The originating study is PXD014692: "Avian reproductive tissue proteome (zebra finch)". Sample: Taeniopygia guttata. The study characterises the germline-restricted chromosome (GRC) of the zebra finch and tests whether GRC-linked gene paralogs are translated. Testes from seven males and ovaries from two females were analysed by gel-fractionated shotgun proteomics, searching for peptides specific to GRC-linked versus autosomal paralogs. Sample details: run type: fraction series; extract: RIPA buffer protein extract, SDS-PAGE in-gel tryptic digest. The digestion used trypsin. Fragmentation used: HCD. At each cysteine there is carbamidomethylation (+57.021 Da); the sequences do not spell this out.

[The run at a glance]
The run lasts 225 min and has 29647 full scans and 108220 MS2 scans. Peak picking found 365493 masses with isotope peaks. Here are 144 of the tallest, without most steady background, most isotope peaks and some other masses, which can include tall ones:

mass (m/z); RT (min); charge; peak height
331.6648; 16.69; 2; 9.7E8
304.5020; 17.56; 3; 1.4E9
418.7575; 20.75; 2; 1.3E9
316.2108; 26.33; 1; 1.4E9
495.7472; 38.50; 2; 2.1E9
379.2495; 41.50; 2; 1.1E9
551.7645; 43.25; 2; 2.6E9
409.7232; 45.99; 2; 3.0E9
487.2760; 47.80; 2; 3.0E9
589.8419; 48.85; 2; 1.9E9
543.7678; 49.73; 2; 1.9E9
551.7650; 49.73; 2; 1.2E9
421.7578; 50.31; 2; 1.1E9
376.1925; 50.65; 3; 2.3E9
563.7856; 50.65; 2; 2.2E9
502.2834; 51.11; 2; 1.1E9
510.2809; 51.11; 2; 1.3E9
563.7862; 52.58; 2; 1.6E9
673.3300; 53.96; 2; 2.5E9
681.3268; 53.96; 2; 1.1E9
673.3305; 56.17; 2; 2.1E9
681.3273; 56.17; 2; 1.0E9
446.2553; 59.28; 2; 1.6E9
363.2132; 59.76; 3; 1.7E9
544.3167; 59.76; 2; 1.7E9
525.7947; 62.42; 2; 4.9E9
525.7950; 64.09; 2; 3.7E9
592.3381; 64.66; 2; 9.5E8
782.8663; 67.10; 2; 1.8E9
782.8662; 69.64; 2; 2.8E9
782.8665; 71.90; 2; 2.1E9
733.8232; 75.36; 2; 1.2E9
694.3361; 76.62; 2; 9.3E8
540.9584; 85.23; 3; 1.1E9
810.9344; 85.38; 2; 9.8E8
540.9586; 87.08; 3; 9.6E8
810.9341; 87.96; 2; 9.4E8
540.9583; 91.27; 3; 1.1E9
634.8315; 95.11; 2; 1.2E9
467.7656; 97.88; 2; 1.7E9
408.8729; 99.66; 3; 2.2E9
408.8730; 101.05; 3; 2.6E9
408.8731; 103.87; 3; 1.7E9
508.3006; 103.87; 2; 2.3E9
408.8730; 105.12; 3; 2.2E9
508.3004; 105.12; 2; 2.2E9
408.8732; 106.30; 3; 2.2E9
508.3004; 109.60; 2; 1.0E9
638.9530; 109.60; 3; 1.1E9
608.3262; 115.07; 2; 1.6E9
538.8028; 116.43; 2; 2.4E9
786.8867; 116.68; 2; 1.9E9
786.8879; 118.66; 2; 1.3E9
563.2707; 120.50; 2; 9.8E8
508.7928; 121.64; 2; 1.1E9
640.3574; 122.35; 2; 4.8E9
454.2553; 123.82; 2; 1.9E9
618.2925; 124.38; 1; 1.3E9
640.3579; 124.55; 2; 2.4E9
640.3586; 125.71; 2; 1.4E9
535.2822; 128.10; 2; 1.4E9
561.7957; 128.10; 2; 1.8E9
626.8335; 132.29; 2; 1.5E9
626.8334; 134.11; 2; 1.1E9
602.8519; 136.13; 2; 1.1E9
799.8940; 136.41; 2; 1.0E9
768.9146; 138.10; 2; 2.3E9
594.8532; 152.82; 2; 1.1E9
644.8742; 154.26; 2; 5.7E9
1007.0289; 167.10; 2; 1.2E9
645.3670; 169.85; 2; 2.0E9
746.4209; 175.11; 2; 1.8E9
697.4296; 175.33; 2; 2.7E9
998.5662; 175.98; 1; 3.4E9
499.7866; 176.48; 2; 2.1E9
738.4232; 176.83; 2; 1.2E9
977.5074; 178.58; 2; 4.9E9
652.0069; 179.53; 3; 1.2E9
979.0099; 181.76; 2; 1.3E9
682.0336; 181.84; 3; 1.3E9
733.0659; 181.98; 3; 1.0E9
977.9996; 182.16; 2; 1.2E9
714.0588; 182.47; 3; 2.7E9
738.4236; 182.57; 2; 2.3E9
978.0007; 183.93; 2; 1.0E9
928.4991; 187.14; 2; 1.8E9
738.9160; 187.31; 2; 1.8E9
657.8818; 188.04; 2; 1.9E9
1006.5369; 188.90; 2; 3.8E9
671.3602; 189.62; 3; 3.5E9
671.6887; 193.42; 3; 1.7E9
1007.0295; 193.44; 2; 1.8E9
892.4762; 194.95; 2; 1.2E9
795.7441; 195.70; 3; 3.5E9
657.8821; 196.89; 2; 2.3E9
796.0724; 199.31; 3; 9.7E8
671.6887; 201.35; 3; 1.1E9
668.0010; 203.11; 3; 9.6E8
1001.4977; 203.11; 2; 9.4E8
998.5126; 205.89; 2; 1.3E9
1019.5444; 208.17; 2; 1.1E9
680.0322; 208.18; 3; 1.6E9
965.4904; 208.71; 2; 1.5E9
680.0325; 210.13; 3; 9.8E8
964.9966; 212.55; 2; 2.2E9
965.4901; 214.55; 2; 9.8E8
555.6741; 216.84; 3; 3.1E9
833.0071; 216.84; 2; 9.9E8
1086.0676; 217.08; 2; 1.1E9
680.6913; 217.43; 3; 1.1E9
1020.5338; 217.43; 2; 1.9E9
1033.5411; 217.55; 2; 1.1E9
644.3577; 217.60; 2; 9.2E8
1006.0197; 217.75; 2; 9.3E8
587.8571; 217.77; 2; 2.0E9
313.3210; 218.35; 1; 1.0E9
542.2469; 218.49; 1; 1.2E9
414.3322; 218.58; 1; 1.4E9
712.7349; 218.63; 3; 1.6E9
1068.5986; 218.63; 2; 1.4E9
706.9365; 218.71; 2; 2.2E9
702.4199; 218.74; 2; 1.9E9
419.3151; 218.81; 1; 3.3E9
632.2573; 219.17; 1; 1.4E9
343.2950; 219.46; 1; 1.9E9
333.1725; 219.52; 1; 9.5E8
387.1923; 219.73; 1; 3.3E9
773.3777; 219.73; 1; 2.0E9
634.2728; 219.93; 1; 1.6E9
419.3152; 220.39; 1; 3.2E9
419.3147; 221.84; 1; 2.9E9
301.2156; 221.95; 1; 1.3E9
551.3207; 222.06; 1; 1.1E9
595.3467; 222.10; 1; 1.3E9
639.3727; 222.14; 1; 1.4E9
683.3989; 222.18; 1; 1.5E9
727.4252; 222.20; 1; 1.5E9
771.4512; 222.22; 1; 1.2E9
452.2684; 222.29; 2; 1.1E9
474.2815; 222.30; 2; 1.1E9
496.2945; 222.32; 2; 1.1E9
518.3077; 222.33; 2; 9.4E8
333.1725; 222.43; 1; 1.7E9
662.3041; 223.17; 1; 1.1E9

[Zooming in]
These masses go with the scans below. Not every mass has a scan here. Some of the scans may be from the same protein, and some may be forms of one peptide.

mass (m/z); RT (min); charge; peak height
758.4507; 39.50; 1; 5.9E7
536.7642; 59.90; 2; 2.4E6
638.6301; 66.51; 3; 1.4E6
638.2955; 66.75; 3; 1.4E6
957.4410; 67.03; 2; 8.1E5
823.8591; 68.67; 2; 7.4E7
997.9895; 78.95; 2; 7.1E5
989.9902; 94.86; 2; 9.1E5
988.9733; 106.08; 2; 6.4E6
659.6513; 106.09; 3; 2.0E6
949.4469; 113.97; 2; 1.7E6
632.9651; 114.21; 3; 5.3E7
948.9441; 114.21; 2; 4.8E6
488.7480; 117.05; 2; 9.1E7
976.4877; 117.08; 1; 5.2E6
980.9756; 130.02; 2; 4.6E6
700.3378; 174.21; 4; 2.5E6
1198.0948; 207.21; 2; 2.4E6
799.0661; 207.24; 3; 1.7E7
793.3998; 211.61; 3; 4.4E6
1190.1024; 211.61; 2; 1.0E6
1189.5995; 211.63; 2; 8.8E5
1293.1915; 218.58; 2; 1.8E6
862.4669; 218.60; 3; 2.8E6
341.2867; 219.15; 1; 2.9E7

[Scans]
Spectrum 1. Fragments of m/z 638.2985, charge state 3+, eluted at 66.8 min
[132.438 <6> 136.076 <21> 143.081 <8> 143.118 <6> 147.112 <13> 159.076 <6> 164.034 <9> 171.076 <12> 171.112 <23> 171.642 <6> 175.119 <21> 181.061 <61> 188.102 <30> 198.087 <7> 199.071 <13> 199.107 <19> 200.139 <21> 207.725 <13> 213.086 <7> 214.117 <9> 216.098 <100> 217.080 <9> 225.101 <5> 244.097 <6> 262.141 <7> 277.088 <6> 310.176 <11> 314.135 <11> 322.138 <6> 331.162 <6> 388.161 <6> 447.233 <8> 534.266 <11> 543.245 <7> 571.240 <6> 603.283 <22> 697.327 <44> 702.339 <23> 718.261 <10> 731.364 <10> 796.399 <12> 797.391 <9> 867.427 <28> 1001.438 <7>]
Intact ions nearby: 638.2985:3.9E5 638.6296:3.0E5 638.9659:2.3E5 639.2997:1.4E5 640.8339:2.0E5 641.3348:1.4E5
Best candidate: SQPTDQEM(+15.99)LAVYSHYK
Confidence: 99%
Protein: Acyl-CoA-binding protein (DBI, A0A674HB70)
Labelled peaks:
- 136.076: immonium Y
- 143.118: internal AV-CO
- 147.112: y_1
- 171.112: internal AV
- 188.102: a_2
- 198.087: b_2-H2O
- 199.071: b_2-NH3
- 199.107: internal PT
- 216.098: b_2
- 217.080: internal TD
- 310.176: y_2
- 314.135: internal PTD
- 388.161: internal YSH
- 447.233: y_3
- 534.266: y_4
- 697.327: y_5
- 796.399: y_6
- 867.427: y_7

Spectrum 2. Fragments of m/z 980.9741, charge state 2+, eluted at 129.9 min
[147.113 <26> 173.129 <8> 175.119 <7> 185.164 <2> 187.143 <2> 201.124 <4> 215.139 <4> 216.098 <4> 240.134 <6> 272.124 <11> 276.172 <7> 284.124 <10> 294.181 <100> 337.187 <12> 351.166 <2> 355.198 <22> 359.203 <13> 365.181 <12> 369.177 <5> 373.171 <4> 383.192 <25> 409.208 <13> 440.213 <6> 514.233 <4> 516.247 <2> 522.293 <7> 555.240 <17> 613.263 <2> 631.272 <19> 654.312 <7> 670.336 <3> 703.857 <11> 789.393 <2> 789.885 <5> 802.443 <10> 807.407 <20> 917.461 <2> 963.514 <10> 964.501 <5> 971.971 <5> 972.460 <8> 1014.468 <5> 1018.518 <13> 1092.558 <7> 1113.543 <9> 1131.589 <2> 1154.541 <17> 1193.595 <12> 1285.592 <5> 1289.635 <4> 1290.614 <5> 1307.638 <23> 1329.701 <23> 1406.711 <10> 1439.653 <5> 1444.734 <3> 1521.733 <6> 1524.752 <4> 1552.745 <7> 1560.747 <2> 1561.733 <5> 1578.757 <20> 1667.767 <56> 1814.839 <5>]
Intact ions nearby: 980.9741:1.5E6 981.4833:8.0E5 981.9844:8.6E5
Best candidate: (-17.03)-QATVGDVNTERPGMLDFK
Confidence: 99%
Protein: Acyl-CoA-binding protein (DBI, A0A674HB70)
Labelled peaks:
- 147.113: y_1
- 173.129: internal TV-CO
- 201.124: internal TV
- 216.098: internal NT
- 272.124: internal VGD
- 276.172: y_2-H2O
- 284.124: b_3
- 294.181: y_2
- 355.198: a_4
- 365.181: b_4-H2O
- 373.171: internal TVGD
- 383.192: b_4
- 409.208: y_3
- 440.213: b_5
- 514.233: internal PGMLD
- 522.293: y_4
- 555.240: b_6
- 654.312: b_7
- 703.857: y_12++
- 789.393: y_7-H2O
- 789.885: y_14++
- 807.407: y_7
- 963.514: y_8
- 971.971: precursor-H2O++
- 972.460: precursor-NH3++
- 1092.558: y_9
- 1154.541: b_11
- 1193.595: y_10
- 1289.635: y_11-H2O
- 1290.614: b_13-H2O
- 1307.638: y_11
- 1406.711: y_12
- 1439.653: b_14
- 1521.733: y_13
- 1524.752: a_15
- 1552.745: b_15
- 1560.747: y_14-H2O
- 1561.733: y_14-NH3
- 1578.757: y_14
- 1667.767: b_16
- 1814.839: b_17

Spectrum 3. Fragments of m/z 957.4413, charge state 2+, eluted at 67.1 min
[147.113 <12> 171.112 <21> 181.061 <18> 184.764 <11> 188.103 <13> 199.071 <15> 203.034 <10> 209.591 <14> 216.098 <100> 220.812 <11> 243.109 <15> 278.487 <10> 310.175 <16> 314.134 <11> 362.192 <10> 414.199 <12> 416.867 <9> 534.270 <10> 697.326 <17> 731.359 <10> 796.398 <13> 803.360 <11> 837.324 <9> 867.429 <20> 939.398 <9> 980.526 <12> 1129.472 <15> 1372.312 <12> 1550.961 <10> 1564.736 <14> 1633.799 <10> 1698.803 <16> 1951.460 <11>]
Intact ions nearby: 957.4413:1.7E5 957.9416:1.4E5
Best candidate: SQPTDQEM(+15.99)LAVYSHYK picked at isotope +1
Confidence: 98%
Protein: Acyl-CoA-binding protein (DBI, A0A674HB70)
Labelled peaks:
- 147.113: y_1
- 171.112: internal AV
- 188.103: a_2
- 199.071: b_2-NH3
- 216.098: b_2
- 310.175: y_2
- 314.134: internal PTD
- 414.199: b_4
- 534.270: y_4
- 697.326: y_5
- 796.398: y_6
- 867.429: y_7
- 980.526: y_8

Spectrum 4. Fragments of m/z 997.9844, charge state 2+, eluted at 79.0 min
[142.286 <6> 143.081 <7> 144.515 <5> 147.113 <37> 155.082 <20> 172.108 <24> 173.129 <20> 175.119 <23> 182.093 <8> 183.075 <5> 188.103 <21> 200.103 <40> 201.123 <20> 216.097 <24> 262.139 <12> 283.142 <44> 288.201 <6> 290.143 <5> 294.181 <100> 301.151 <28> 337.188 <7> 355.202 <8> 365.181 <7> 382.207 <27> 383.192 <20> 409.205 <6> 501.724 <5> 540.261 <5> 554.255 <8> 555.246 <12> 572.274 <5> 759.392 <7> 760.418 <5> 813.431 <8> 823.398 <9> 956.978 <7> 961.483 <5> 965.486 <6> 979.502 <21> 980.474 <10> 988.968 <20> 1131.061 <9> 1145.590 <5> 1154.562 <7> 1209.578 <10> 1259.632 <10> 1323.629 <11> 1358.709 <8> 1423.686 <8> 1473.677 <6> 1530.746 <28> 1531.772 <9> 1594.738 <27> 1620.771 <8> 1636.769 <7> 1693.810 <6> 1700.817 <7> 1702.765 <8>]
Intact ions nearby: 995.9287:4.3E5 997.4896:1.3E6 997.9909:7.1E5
Best candidate: QATVGDVNTERPGM(+15.99)LDFK picked at isotope +1
Confidence: 60%
Other possibilities: QATVGDVNTERP(+15.99)GMLDFK picked at isotope +1 (35%)
Protein: Acyl-CoA-binding protein (DBI, A0A674HB70)
Labelled peaks, taking the likeliest candidate:
- 147.113: y_1
- 155.082: internal PG
- 172.108: a_2
- 173.129: internal TV-CO
- 182.093: b_2-H2O
- 183.075: b_2-NH3
- 188.103: internal NT-CO
- 200.103: b_2
- 201.123: internal TV
- 216.097: internal NT
- 283.142: b_3-H2O
- 294.181: y_2
- 301.151: b_3
- 382.207: b_4-H2O
- 383.192: b_4-NH3
- 409.205: y_3
- 554.255: b_6-H2O
- 555.246: b_6-NH3
- 572.274: b_6
- 823.398: y_7
- 961.483: y_8-H2O
- 965.486: precursor-CH4SO++
- 979.502: y_8
- 988.968: precursor-NH3++
- 1145.590: y_10-CH4SO
- 1154.562: b_11-NH3
- 1209.578: y_10
- 1259.632: y_11-CH4SO
- 1323.629: y_11
- 1358.709: y_12-CH4SO
- 1530.746: y_14-CH4SO
- 1594.738: y_14
- 1693.810: y_15
- 1700.817: b_16

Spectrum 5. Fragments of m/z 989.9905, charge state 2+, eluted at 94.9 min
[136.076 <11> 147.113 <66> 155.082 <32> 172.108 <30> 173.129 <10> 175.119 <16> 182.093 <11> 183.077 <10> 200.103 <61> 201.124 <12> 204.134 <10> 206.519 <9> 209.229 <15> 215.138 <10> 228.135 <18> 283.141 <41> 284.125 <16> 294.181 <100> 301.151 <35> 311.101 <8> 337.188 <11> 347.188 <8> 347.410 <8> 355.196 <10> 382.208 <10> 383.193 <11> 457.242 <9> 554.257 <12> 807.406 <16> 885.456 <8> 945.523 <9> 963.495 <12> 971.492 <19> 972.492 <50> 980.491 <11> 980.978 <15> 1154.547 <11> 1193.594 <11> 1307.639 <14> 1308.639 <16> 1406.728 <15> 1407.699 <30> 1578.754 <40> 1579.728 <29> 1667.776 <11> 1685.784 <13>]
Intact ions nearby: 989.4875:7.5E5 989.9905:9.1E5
Best candidate: QATVGDVNTERPGMLDFK picked at isotope +1
Confidence: 95%
Protein: Acyl-CoA-binding protein (DBI, A0A674HB70)
Labelled peaks:
- 147.113: y_1
- 155.082: internal PG
- 172.108: a_2
- 173.129: internal TV-CO
- 182.093: b_2-H2O
- 183.077: b_2-NH3
- 200.103: b_2
- 201.124: internal TV
- 283.141: b_3-H2O
- 284.125: b_3-NH3
- 294.181: y_2
- 301.151: b_3
- 382.208: b_4-H2O
- 383.193: b_4-NH3
- 457.242: b_5
- 554.257: b_6-H2O
- 807.406: y_7
- 963.495: y_8
- 980.491: precursor-H2O++
- 980.978: precursor-NH3++
- 1154.547: b_11-NH3
- 1193.594: y_10
- 1307.639: y_11
- 1308.639: y_11 M+1
- 1406.728: y_12
- 1578.754: y_14
- 1667.776: b_16-NH3

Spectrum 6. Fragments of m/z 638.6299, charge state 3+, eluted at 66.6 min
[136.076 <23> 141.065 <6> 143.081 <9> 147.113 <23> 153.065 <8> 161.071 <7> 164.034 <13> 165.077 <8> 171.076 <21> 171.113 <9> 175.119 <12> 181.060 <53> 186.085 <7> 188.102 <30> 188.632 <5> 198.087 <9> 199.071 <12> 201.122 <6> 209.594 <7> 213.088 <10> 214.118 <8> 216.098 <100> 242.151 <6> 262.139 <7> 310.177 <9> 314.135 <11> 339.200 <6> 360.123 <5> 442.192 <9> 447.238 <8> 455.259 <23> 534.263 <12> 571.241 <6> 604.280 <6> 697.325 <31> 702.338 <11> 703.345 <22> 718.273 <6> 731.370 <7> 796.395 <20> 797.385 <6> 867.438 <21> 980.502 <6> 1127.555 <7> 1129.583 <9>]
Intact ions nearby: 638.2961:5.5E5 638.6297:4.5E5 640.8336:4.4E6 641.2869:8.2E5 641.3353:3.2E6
Best candidate: SQPTDQEM(+15.99)LAVYSHYK picked at isotope +1
Confidence: 98%
Protein: Acyl-CoA-binding protein (DBI, A0A674HB70)
Labelled peaks:
- 136.076: immonium Y
- 147.113: y_1
- 171.113: internal AV
- 188.102: a_2
- 198.087: b_2-H2O
- 199.071: b_2-NH3
- 216.098: b_2
- 310.177: y_2
- 314.135: internal PTD
- 442.192: internal QPTD
- 447.238: y_3
- 534.263: y_4
- 697.325: y_5
- 718.273: internal PTDQEM(+15.99)
- 796.395: y_6
- 867.438: y_7
- 980.502: y_8
- 1127.555: y_9

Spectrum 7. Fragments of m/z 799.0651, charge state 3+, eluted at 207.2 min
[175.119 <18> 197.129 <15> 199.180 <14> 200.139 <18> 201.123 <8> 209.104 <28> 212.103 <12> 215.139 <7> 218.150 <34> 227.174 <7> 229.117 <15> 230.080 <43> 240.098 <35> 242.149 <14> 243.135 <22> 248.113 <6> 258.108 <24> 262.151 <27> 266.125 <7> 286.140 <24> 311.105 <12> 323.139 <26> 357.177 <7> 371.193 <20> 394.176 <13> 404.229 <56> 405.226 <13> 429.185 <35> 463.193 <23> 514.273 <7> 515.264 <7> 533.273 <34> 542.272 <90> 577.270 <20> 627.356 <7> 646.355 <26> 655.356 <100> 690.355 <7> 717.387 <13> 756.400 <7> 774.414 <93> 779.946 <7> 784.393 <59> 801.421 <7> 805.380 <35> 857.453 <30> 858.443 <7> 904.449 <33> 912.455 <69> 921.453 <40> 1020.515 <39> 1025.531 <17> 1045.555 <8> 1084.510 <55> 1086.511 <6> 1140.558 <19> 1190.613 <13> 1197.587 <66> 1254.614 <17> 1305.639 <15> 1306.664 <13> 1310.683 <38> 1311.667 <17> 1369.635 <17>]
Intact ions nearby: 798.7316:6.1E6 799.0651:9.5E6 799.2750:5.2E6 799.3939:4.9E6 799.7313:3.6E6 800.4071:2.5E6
Best candidate: HAGYIIEQLDGLYM(+15.99)GALEWAK picked at isotope +1
Confidence: 99%
Protein: Phospholipase B-like (PLBD1, A0A674GAM3)
Labelled peaks:
- 199.180: internal II-CO
- 200.139: y_2-H2O
- 201.123: y_2-NH3
- 209.104: b_2
- 215.139: internal IE-CO
- 218.150: y_2
- 227.174: internal II
- 229.117: internal LD
- 240.098: internal EQ-H2O
- 242.149: internal QL
- 243.135: internal IE
- 248.113: b_3-H2O
- 258.108: internal EQ
- 266.125: b_3
- 286.140: internal LDG
- 311.105: internal YM(+15.99)
- 357.177: internal QLD
- 371.193: internal IEQ
- 404.229: y_3
- 429.185: b_4
- 514.273: a_5
- 515.264: y_4-H2O
- 533.273: y_4
- 542.272: b_5
- 646.355: y_5
- 655.356: b_6
- 717.387: y_6
- 756.400: y_7-H2O
- 774.414: y_7
- 784.393: b_7
- 857.453: y_8-CH4SO
- 912.455: b_8
- 921.453: y_8
- 1020.515: y_9-CH4SO
- 1025.531: b_9
- 1084.510: y_9
- 1140.558: b_10
- 1190.613: y_11-CH4SO
- 1197.587: b_11
- 1254.614: y_11
- 1305.639: y_12-CH4SO
- 1310.683: b_12
- 1369.635: y_12

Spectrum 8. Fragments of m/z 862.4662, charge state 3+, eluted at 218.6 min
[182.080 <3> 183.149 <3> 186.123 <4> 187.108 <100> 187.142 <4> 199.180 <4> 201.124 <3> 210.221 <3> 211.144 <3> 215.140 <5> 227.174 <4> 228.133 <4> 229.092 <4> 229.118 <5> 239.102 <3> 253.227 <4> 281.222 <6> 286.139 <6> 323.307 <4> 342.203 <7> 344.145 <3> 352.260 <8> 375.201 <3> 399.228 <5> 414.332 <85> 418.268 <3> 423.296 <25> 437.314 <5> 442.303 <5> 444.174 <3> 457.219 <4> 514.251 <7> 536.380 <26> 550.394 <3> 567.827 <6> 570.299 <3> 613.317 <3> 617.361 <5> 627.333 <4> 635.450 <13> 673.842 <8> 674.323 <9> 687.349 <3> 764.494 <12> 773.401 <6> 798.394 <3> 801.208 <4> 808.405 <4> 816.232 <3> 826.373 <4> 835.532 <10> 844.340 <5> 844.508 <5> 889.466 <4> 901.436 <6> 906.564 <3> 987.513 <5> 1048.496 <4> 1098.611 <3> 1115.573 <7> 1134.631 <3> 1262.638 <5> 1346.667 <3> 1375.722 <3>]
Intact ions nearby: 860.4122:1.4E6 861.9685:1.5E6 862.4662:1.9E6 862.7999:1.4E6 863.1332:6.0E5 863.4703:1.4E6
Best candidate: LTPLSNFDVQFLNAVGDLLDLIPA
Confidence: 85%
Other possibilities: anything else (15%)
Protein: Phospholipase B-like (PLBD1, A0A674GAM3)
Labelled peaks:
- 187.108: y_2
- 187.142: a_2
- 215.140: b_2
- 228.133: internal AVG
- 286.139: internal GDL
- 342.203: internal DLL
- 375.201: internal VQF
- 987.513: b_9
- 1115.573: b_10
- 1262.638: b_11
- 1375.722: b_12

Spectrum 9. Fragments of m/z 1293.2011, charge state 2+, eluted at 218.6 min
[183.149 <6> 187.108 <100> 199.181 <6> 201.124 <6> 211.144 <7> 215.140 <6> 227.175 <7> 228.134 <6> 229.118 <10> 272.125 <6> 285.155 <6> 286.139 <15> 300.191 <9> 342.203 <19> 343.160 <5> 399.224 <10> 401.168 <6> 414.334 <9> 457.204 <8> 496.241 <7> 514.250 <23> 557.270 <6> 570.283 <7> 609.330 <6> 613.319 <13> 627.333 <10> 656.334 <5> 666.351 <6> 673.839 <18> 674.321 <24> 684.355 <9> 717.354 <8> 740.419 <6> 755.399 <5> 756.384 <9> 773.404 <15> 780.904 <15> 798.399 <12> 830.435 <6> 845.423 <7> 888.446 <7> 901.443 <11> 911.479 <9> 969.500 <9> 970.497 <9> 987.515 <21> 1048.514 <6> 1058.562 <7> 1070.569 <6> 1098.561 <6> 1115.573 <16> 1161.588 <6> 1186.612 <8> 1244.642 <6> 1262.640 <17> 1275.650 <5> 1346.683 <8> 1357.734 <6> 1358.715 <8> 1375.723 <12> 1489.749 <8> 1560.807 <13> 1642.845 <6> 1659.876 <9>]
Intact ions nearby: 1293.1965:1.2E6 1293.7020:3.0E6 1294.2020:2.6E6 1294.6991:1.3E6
Same neutral mass as scan 8, at another charge and at about the same time. The peaks in common include scan 8's b_2, b_9, b_10, b_11, b_12 and y_2.
Best candidate: LTPLSNFDVQFLNAVGDLLDLIPA
Confidence: 99%
Protein: Phospholipase B-like (PLBD1, A0A674GAM3)
Labelled peaks:
- 183.149: internal PL-CO
- 187.108: y_2
- 199.181: internal LL-CO
- 201.124: internal LS
- 211.144: internal PL
- 215.140: b_2
- 227.175: internal LL
- 228.134: internal VQ
- 229.118: internal DL
- 272.125: internal VGD
- 285.155: internal NAV
- 286.139: internal GDL
- 300.191: y_3
- 342.203: internal DLL
- 343.160: internal DVQ
- 399.224: internal TPLS
- 609.330: b_6-NH3
- 756.384: b_7-NH3
- 888.446: b_8
- 969.500: b_9-H2O
- 970.497: b_9-NH3
- 987.515: b_9
- 1115.573: b_10
- 1244.642: b_11-H2O
- 1262.640: b_11
- 1375.723: b_12
- 1560.807: b_14
- 1642.845: b_15-NH3
- 1659.876: b_15

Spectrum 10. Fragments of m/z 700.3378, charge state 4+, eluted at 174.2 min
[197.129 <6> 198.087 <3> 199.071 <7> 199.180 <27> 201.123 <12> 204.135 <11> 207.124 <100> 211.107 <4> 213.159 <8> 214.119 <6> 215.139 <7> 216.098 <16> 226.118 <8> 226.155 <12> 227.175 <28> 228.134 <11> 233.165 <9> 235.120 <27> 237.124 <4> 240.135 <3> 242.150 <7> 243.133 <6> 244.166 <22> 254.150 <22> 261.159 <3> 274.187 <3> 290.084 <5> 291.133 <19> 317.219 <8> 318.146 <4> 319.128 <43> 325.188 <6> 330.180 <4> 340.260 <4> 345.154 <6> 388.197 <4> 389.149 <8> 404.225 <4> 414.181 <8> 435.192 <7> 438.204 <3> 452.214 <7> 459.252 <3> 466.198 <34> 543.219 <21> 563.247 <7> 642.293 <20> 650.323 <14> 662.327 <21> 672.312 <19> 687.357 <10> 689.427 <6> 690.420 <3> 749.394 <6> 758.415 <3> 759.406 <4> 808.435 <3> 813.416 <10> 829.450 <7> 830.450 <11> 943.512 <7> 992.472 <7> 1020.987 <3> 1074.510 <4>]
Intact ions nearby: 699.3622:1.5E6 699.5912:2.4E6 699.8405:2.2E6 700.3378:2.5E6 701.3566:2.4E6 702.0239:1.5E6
Best candidate: none found

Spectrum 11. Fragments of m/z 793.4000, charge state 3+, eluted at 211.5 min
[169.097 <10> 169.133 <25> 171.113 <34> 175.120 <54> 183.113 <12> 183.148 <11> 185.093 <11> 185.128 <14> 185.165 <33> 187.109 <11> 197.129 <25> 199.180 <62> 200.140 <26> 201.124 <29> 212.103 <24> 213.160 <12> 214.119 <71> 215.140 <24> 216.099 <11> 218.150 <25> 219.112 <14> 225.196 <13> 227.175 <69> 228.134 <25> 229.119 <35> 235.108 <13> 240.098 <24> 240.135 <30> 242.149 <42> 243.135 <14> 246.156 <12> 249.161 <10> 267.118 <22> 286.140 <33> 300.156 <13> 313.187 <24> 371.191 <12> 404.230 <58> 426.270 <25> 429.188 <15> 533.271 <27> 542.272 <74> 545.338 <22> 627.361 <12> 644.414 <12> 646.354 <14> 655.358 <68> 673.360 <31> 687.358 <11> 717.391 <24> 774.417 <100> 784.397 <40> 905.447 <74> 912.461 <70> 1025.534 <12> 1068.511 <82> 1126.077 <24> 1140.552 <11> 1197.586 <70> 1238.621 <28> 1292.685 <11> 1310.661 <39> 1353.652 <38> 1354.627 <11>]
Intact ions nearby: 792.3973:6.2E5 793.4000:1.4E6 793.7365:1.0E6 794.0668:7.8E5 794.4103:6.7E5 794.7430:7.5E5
Best candidate: HAGYIIEQLDGLYMGALEWAK
Confidence: 99%
Protein: Phospholipase B-like (PLBD1, A0A674GAM3)
Labelled peaks:
- 171.113: internal GL
- 185.128: internal AL
- 199.180: internal II-CO
- 200.140: y_2-H2O
- 201.124: y_2-NH3
- 215.140: internal IE-CO
- 218.150: y_2
- 227.175: internal II
- 229.119: internal LD
- 242.149: internal QL
- 243.135: internal IE
- 286.140: internal LDG
- 371.191: internal IEQ
- 404.230: y_3
- 429.188: b_4
- 533.271: y_4
- 542.272: b_5
- 627.361: a_6
- 646.354: y_5
- 655.358: b_6
- 717.391: y_6
- 774.417: y_7
- 784.397: b_7
- 905.447: y_8
- 912.461: b_8
- 1025.534: b_9
- 1068.511: y_9
- 1140.552: b_10
- 1197.586: b_11
- 1238.621: y_11
- 1310.661: b_12
- 1353.652: y_12

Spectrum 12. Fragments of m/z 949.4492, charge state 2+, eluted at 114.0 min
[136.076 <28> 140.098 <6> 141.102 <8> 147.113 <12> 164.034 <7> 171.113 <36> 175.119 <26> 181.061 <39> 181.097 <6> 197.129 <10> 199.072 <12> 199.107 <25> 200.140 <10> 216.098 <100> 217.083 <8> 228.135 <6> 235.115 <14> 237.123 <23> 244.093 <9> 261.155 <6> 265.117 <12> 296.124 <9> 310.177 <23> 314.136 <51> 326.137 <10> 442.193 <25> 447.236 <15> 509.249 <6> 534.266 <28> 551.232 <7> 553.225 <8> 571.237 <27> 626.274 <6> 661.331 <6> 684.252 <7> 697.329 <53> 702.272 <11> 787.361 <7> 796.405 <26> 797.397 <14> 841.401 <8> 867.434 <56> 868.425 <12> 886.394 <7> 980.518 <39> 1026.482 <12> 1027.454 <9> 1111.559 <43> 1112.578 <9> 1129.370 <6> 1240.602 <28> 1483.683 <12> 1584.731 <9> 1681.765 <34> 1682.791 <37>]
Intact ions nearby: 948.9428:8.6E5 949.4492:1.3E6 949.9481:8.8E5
Best candidate: SQPTDQEMLAVYSHYK picked at isotope +1
Confidence: 99%
Protein: Acyl-CoA-binding protein (DBI, A0A674HB70)
Labelled peaks:
- 136.076: immonium Y
- 147.113: y_1
- 171.113: internal AV
- 181.097: internal PT-H2O
- 199.072: b_2-NH3
- 199.107: internal PT
- 216.098: b_2
- 217.083: internal TD
- 244.093: internal DQ
- 296.124: b_3-NH3
- 310.177: y_2
- 314.136: internal PTD
- 442.193: internal QPTD
- 447.236: y_3
- 534.266: y_4
- 571.237: internal PTDQE
- 697.329: y_5
- 702.272: internal PTDQEM
- 796.405: y_6
- 841.401: y_14++
- 867.434: y_7
- 980.518: y_8
- 1111.559: y_9
- 1240.602: y_10
- 1483.683: y_12
- 1584.731: y_13

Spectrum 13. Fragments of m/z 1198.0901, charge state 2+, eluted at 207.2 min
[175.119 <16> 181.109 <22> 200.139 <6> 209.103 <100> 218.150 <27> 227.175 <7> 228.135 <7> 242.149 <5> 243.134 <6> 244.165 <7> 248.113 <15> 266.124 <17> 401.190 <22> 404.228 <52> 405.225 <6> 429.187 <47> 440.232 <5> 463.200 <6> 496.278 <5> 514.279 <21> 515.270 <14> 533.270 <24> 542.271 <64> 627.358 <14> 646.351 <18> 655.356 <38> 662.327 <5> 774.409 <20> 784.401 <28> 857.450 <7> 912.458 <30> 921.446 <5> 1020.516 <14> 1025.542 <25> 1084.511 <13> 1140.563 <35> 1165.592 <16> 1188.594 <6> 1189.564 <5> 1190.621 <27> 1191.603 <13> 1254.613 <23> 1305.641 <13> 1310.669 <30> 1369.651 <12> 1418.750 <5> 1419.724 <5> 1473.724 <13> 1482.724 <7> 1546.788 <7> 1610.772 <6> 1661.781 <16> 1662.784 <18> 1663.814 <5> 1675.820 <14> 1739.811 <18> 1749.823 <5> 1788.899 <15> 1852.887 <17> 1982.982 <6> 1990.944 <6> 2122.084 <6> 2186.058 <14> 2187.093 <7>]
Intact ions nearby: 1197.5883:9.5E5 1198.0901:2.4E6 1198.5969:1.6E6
Best candidate: HAGYIIEQLDGLYM(+15.99)GALEWAK picked at isotope +1
Confidence: 99%
Protein: Phospholipase B-like (PLBD1, A0A674GAM3)
Labelled peaks:
- 181.109: a_2
- 200.139: y_2-H2O
- 209.103: b_2
- 218.150: y_2
- 227.175: internal II
- 242.149: internal QL
- 243.134: internal IE
- 248.113: b_3-H2O
- 266.124: b_3
- 401.190: a_4
- 404.228: y_3
- 429.187: b_4
- 514.279: a_5
- 533.270: y_4
- 542.271: b_5
- 627.358: a_6
- 646.351: y_5
- 655.356: b_6
- 774.409: y_7
- 784.401: b_7
- 857.450: y_8-CH4SO
- 912.458: b_8
- 921.446: y_8
- 1020.516: y_9-CH4SO
- 1025.542: b_9
- 1084.511: y_9
- 1140.563: b_10
- 1165.592: precursor-CH4SO++
- 1188.594: precursor-H2O++
- 1190.621: y_11-CH4SO
- 1254.613: y_11
- 1305.641: y_12-CH4SO
- 1310.669: b_12
- 1369.651: y_12
- 1473.724: b_13
- 1482.724: y_13
- 1546.788: y_14-CH4SO
- 1610.772: y_14
- 1675.820: y_15-CH4SO
- 1739.811: y_15
- 1788.899: y_16-CH4SO
- 1852.887: y_16
- 1990.944: b_18
- 2122.084: y_19-CH4SO
- 2186.058: y_19

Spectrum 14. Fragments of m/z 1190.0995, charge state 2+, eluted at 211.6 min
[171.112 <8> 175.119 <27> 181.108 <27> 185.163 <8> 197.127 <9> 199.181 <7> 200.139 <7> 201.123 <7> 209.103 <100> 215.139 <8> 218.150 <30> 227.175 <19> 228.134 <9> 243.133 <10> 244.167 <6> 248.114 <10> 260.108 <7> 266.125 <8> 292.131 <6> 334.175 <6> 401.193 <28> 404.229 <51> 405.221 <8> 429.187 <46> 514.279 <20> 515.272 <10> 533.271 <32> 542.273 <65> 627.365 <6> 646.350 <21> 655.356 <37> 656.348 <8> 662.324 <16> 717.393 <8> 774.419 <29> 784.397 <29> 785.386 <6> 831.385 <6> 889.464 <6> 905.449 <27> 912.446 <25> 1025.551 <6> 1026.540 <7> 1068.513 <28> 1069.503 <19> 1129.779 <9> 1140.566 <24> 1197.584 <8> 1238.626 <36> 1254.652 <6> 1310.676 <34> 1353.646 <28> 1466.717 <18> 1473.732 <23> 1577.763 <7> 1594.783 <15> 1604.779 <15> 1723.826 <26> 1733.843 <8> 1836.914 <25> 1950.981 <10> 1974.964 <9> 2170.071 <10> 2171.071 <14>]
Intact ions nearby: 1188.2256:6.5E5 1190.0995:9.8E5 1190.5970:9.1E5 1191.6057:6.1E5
Best candidate: HAGYIIEQLDGLYMGALEWAK picked at isotope +1
Confidence: 99%
Protein: Phospholipase B-like (PLBD1, A0A674GAM3)
Labelled peaks:
- 171.112: internal GL
- 181.108: a_2
- 199.181: internal II-CO
- 200.139: y_2-H2O
- 201.123: y_2-NH3
- 209.103: b_2
- 215.139: internal IE-CO
- 218.150: y_2
- 227.175: internal II
- 243.133: internal IE
- 248.114: b_3-H2O
- 260.108: internal MGA
- 266.125: b_3
- 292.131: internal AGY
- 334.175: internal GYI
- 401.193: a_4
- 404.229: y_3
- 429.187: b_4
- 514.279: a_5
- 533.271: y_4
- 542.273: b_5
- 627.365: a_6
- 646.350: y_5
- 655.356: b_6
- 717.393: y_6
- 774.419: y_7
- 784.397: b_7
- 905.449: y_8
- 912.446: b_8
- 1025.551: b_9
- 1068.513: y_9
- 1140.566: b_10
- 1197.584: b_11
- 1238.626: y_11
- 1310.676: b_12
- 1353.646: y_12
- 1466.717: y_13
- 1473.732: b_13
- 1577.763: y_14-NH3
- 1594.783: y_14
- 1604.779: b_14
- 1723.826: y_15
- 1836.914: y_16
- 1974.964: b_18
- 2170.071: y_19
- 2171.071: y_19 M+1

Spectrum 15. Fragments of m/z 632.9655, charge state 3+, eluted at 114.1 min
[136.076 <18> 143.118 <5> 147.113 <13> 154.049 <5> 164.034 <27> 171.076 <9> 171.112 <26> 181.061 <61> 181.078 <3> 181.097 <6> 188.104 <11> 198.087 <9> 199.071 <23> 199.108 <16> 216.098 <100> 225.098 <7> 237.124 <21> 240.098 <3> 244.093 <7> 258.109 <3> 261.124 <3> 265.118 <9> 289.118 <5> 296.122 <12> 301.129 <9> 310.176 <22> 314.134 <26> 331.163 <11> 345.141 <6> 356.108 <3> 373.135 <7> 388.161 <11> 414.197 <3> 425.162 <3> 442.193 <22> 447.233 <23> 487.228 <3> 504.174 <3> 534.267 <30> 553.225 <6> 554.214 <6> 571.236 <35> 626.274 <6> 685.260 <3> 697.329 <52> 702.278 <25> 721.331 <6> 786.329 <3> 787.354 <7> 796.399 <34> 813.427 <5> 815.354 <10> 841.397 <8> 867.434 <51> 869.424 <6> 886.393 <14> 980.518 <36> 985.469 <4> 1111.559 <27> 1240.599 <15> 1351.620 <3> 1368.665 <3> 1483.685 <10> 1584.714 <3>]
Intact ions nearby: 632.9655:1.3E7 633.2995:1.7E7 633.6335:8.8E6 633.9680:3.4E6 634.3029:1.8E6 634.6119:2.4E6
Relative to scan 1, this peptide measures about 16.00 Da lighter. The peaks in common include that scan's b_2, y_1, y_2, y_3, y_4, y_5, y_6 and y_7.
Best candidate: SQPTDQEMLAVYSHYK
Confidence: 99%
Protein: Acyl-CoA-binding protein (DBI, A0A674HB70)
Labelled peaks:
- 136.076: immonium Y
- 143.118: internal AV-CO
- 147.113: y_1
- 171.112: internal AV
- 181.097: internal PT-H2O
- 188.104: a_2
- 198.087: b_2-H2O
- 199.071: b_2-NH3
- 199.108: internal PT
- 216.098: b_2
- 225.098: internal SH
- 240.098: internal QE-H2O
- 244.093: internal DQ
- 258.109: internal QE
- 296.122: b_3-NH3
- 301.129: internal HY
- 310.176: y_2
- 314.134: internal PTD
- 345.141: internal TDQ
- 373.135: internal DQE
- 388.161: internal YSH
- 414.197: b_4
- 442.193: internal QPTD
- 447.233: y_3
- 487.228: internal VYSH
- 504.174: internal DQEM
- 534.267: y_4
- 571.236: internal PTDQE
- 697.329: y_5
- 702.278: internal PTDQEM
- 786.329: b_7
- 796.399: y_6
- 841.397: y_14++
- 867.434: y_7
- 980.518: y_8
- 1111.559: y_9
- 1240.599: y_10
- 1368.665: y_11
- 1483.685: y_12

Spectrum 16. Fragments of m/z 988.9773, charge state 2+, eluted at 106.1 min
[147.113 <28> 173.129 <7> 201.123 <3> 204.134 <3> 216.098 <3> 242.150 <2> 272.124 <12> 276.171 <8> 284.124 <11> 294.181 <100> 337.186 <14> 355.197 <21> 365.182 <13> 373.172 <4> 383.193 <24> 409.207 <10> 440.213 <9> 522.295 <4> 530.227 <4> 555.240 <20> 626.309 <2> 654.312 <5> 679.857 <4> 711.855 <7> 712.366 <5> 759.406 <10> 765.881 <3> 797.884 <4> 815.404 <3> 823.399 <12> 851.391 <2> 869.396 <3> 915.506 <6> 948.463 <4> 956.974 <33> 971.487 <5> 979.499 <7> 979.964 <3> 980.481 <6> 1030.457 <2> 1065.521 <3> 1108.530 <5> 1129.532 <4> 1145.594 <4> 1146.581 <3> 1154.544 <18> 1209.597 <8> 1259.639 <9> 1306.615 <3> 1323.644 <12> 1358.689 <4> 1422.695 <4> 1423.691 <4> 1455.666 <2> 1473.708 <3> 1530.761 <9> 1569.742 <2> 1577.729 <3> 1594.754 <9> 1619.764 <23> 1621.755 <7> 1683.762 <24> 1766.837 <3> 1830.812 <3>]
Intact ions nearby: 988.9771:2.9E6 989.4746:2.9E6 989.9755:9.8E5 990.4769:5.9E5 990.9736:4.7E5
Relative to scan 2, this peptide measures about 16.01 Da heavier. Recurring here: scan 2's b_5, b_6, b_7, b_11, y_1, y_2, y_3 and y_4. Moved by the same mass: scan 2's b_14 to 1455.666, b_16 to 1683.762, b_17 to 1830.812, y_7 to 823.399, y_8 to 979.499.
Best candidate: (-17.03)-QATVGDVNTERPGM(+15.99)LDFK
Confidence: 99%
Protein: Acyl-CoA-binding protein (DBI, A0A674HB70)
Labelled peaks:
- 147.113: y_1
- 173.129: internal TV-CO
- 201.123: internal TV
- 216.098: internal NT
- 272.124: internal VGD
- 276.171: y_2-H2O
- 284.124: b_3
- 294.181: y_2
- 355.197: a_4
- 365.182: b_4-H2O
- 373.172: internal TVGD
- 383.193: b_4
- 409.207: y_3
- 440.213: b_5
- 522.295: y_4
- 530.227: internal PGM(+15.99)LD
- 555.240: b_6
- 626.309: b_12++
- 654.312: b_7
- 679.857: y_12-CH4SO++
- 711.855: y_12++
- 759.406: y_7-CH4SO
- 765.881: y_14-CH4SO++
- 797.884: y_14++
- 823.399: y_7
- 851.391: b_9-H2O
- 869.396: b_9
- 915.506: y_8-CH4SO
- 956.974: precursor-CH4SO++
- 979.499: y_8
- 979.964: precursor-H2O++
- 1108.530: y_9
- 1145.594: y_10-CH4SO
- 1154.544: b_11
- 1209.597: y_10
- 1259.639: y_11-CH4SO
- 1306.615: y_11-NH3
- 1323.644: y_11
- 1422.695: y_12
- 1423.691: y_12 M+1
- 1455.666: b_14
- 1530.761: y_14-CH4SO
- 1577.729: y_14-NH3
- 1594.754: y_14
- 1619.764: b_16-CH4SO
- 1683.762: b_16
- 1766.837: b_17-CH4SO
- 1830.812: b_17

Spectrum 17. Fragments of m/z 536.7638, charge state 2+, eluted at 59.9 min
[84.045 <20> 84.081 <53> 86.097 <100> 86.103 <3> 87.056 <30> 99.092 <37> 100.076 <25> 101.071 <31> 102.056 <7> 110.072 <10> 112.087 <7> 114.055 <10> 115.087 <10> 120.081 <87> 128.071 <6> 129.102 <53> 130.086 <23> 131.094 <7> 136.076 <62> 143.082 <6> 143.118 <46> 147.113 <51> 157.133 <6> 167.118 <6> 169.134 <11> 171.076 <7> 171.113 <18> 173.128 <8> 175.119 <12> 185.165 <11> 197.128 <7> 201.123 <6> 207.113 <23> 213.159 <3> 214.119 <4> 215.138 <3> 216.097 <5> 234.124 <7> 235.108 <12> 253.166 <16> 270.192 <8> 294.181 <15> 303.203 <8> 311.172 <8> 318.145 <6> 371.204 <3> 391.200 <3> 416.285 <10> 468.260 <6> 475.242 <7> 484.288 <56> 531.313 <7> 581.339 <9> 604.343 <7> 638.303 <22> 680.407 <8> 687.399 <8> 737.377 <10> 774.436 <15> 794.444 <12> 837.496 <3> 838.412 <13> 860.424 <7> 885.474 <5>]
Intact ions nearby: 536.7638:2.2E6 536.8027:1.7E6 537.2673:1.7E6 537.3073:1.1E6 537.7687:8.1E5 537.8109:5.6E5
Best candidate: YATVYWNR
Confidence: 99%
Protein: Phospholipase B-like (PLBD1, A0A674GAM3)
Labelled peaks:
- 87.056: immonium N
- 112.087: immonium R-NH3
- 136.076: immonium Y
- 175.119: y_1
- 207.113: a_2
- 235.108: b_2
- 318.145: b_3-H2O
- 475.242: y_3
- 638.303: y_4
- 737.377: y_5
- 838.412: y_6

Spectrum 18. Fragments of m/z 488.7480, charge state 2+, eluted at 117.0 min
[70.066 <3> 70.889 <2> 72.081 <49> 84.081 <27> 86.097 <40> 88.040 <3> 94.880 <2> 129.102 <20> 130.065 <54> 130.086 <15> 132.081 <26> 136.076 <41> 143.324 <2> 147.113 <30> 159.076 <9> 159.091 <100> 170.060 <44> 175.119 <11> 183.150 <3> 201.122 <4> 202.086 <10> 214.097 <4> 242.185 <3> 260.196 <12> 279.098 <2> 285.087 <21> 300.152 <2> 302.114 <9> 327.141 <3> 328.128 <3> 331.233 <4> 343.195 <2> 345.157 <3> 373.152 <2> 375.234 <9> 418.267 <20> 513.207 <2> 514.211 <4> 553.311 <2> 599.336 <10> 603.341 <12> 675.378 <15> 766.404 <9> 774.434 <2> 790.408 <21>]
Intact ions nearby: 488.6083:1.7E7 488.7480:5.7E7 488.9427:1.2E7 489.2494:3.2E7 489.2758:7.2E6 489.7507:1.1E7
Best candidate: WDAWSALK
Confidence: 99%
Protein: Acyl-CoA-binding protein (DBI, A0A674HB70)
Labelled peaks:
- 84.081: immonium K-NH3
- 86.097: immonium L/I
- 88.040: immonium D
- 129.102: y_1-H2O
- 130.086: y_1-NH3
- 147.113: y_1
- 159.076: internal SA
- 159.091: immonium W
- 201.122: y_4-NH3++
- 242.185: y_2-H2O
- 260.196: y_2
- 302.114: b_2
- 331.233: y_3
- 345.157: a_3
- 373.152: b_3
- 418.267: y_4
- 675.378: y_6
- 790.408: y_7

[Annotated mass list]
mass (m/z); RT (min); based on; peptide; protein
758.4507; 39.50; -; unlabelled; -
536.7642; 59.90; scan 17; YATVYWNR; PLBD1
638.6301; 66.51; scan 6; SQPTDQEM(+15.99)LAVYSHYK picked at isotope +1; DBI
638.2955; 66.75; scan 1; SQPTDQEM(+15.99)LAVYSHYK; DBI
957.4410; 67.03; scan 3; SQPTDQEM(+15.99)LAVYSHYK picked at isotope +1; DBI
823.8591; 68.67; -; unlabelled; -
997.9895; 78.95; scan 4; QATVGDVNTERPGM(+15.99)LDFK picked at isotope +1 (site uncertain); DBI
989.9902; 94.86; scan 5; QATVGDVNTERPGMLDFK picked at isotope +1; DBI
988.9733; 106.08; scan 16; (-17.03)-QATVGDVNTERPGM(+15.99)LDFK; DBI
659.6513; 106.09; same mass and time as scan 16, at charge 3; (-17.03)-QATVGDVNTERPGM(+15.99)LDFK; DBI
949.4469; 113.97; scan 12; SQPTDQEMLAVYSHYK picked at isotope +1; DBI
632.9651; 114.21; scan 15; SQPTDQEMLAVYSHYK; DBI
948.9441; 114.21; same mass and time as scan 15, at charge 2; SQPTDQEMLAVYSHYK; DBI
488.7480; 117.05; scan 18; WDAWSALK; DBI
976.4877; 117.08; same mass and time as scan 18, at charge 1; WDAWSALK; DBI
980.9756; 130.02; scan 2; (-17.03)-QATVGDVNTERPGMLDFK; DBI
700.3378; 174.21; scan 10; unlabelled; -
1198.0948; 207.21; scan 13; HAGYIIEQLDGLYM(+15.99)GALEWAK picked at isotope +1; PLBD1
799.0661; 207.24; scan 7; HAGYIIEQLDGLYM(+15.99)GALEWAK picked at isotope +1; PLBD1
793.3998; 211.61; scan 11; HAGYIIEQLDGLYMGALEWAK; PLBD1
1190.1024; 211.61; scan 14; HAGYIIEQLDGLYMGALEWAK picked at isotope +1; PLBD1
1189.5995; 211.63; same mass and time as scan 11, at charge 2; HAGYIIEQLDGLYMGALEWAK; PLBD1
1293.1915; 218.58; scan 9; LTPLSNFDVQFLNAVGDLLDLIPA; PLBD1
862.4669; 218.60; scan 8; LTPLSNFDVQFLNAVGDLLDLIPA; PLBD1
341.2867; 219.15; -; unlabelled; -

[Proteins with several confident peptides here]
- Scans 1, 2, 3, 4, 5, 6, 12, 15, 16 and 18: 3 peptides of Acyl-CoA-binding protein (DBI, A0A674HB70). These scans cover residues 186-219 and 224-231 of its 255 residues.
- Scans 7, 8, 9, 11, 13, 14 and 17: 3 peptides of Phospholipase B-like (PLBD1, A0A674GAM3). These scans cover residues 40-47, 159-179 and 183-206 of its 554 residues.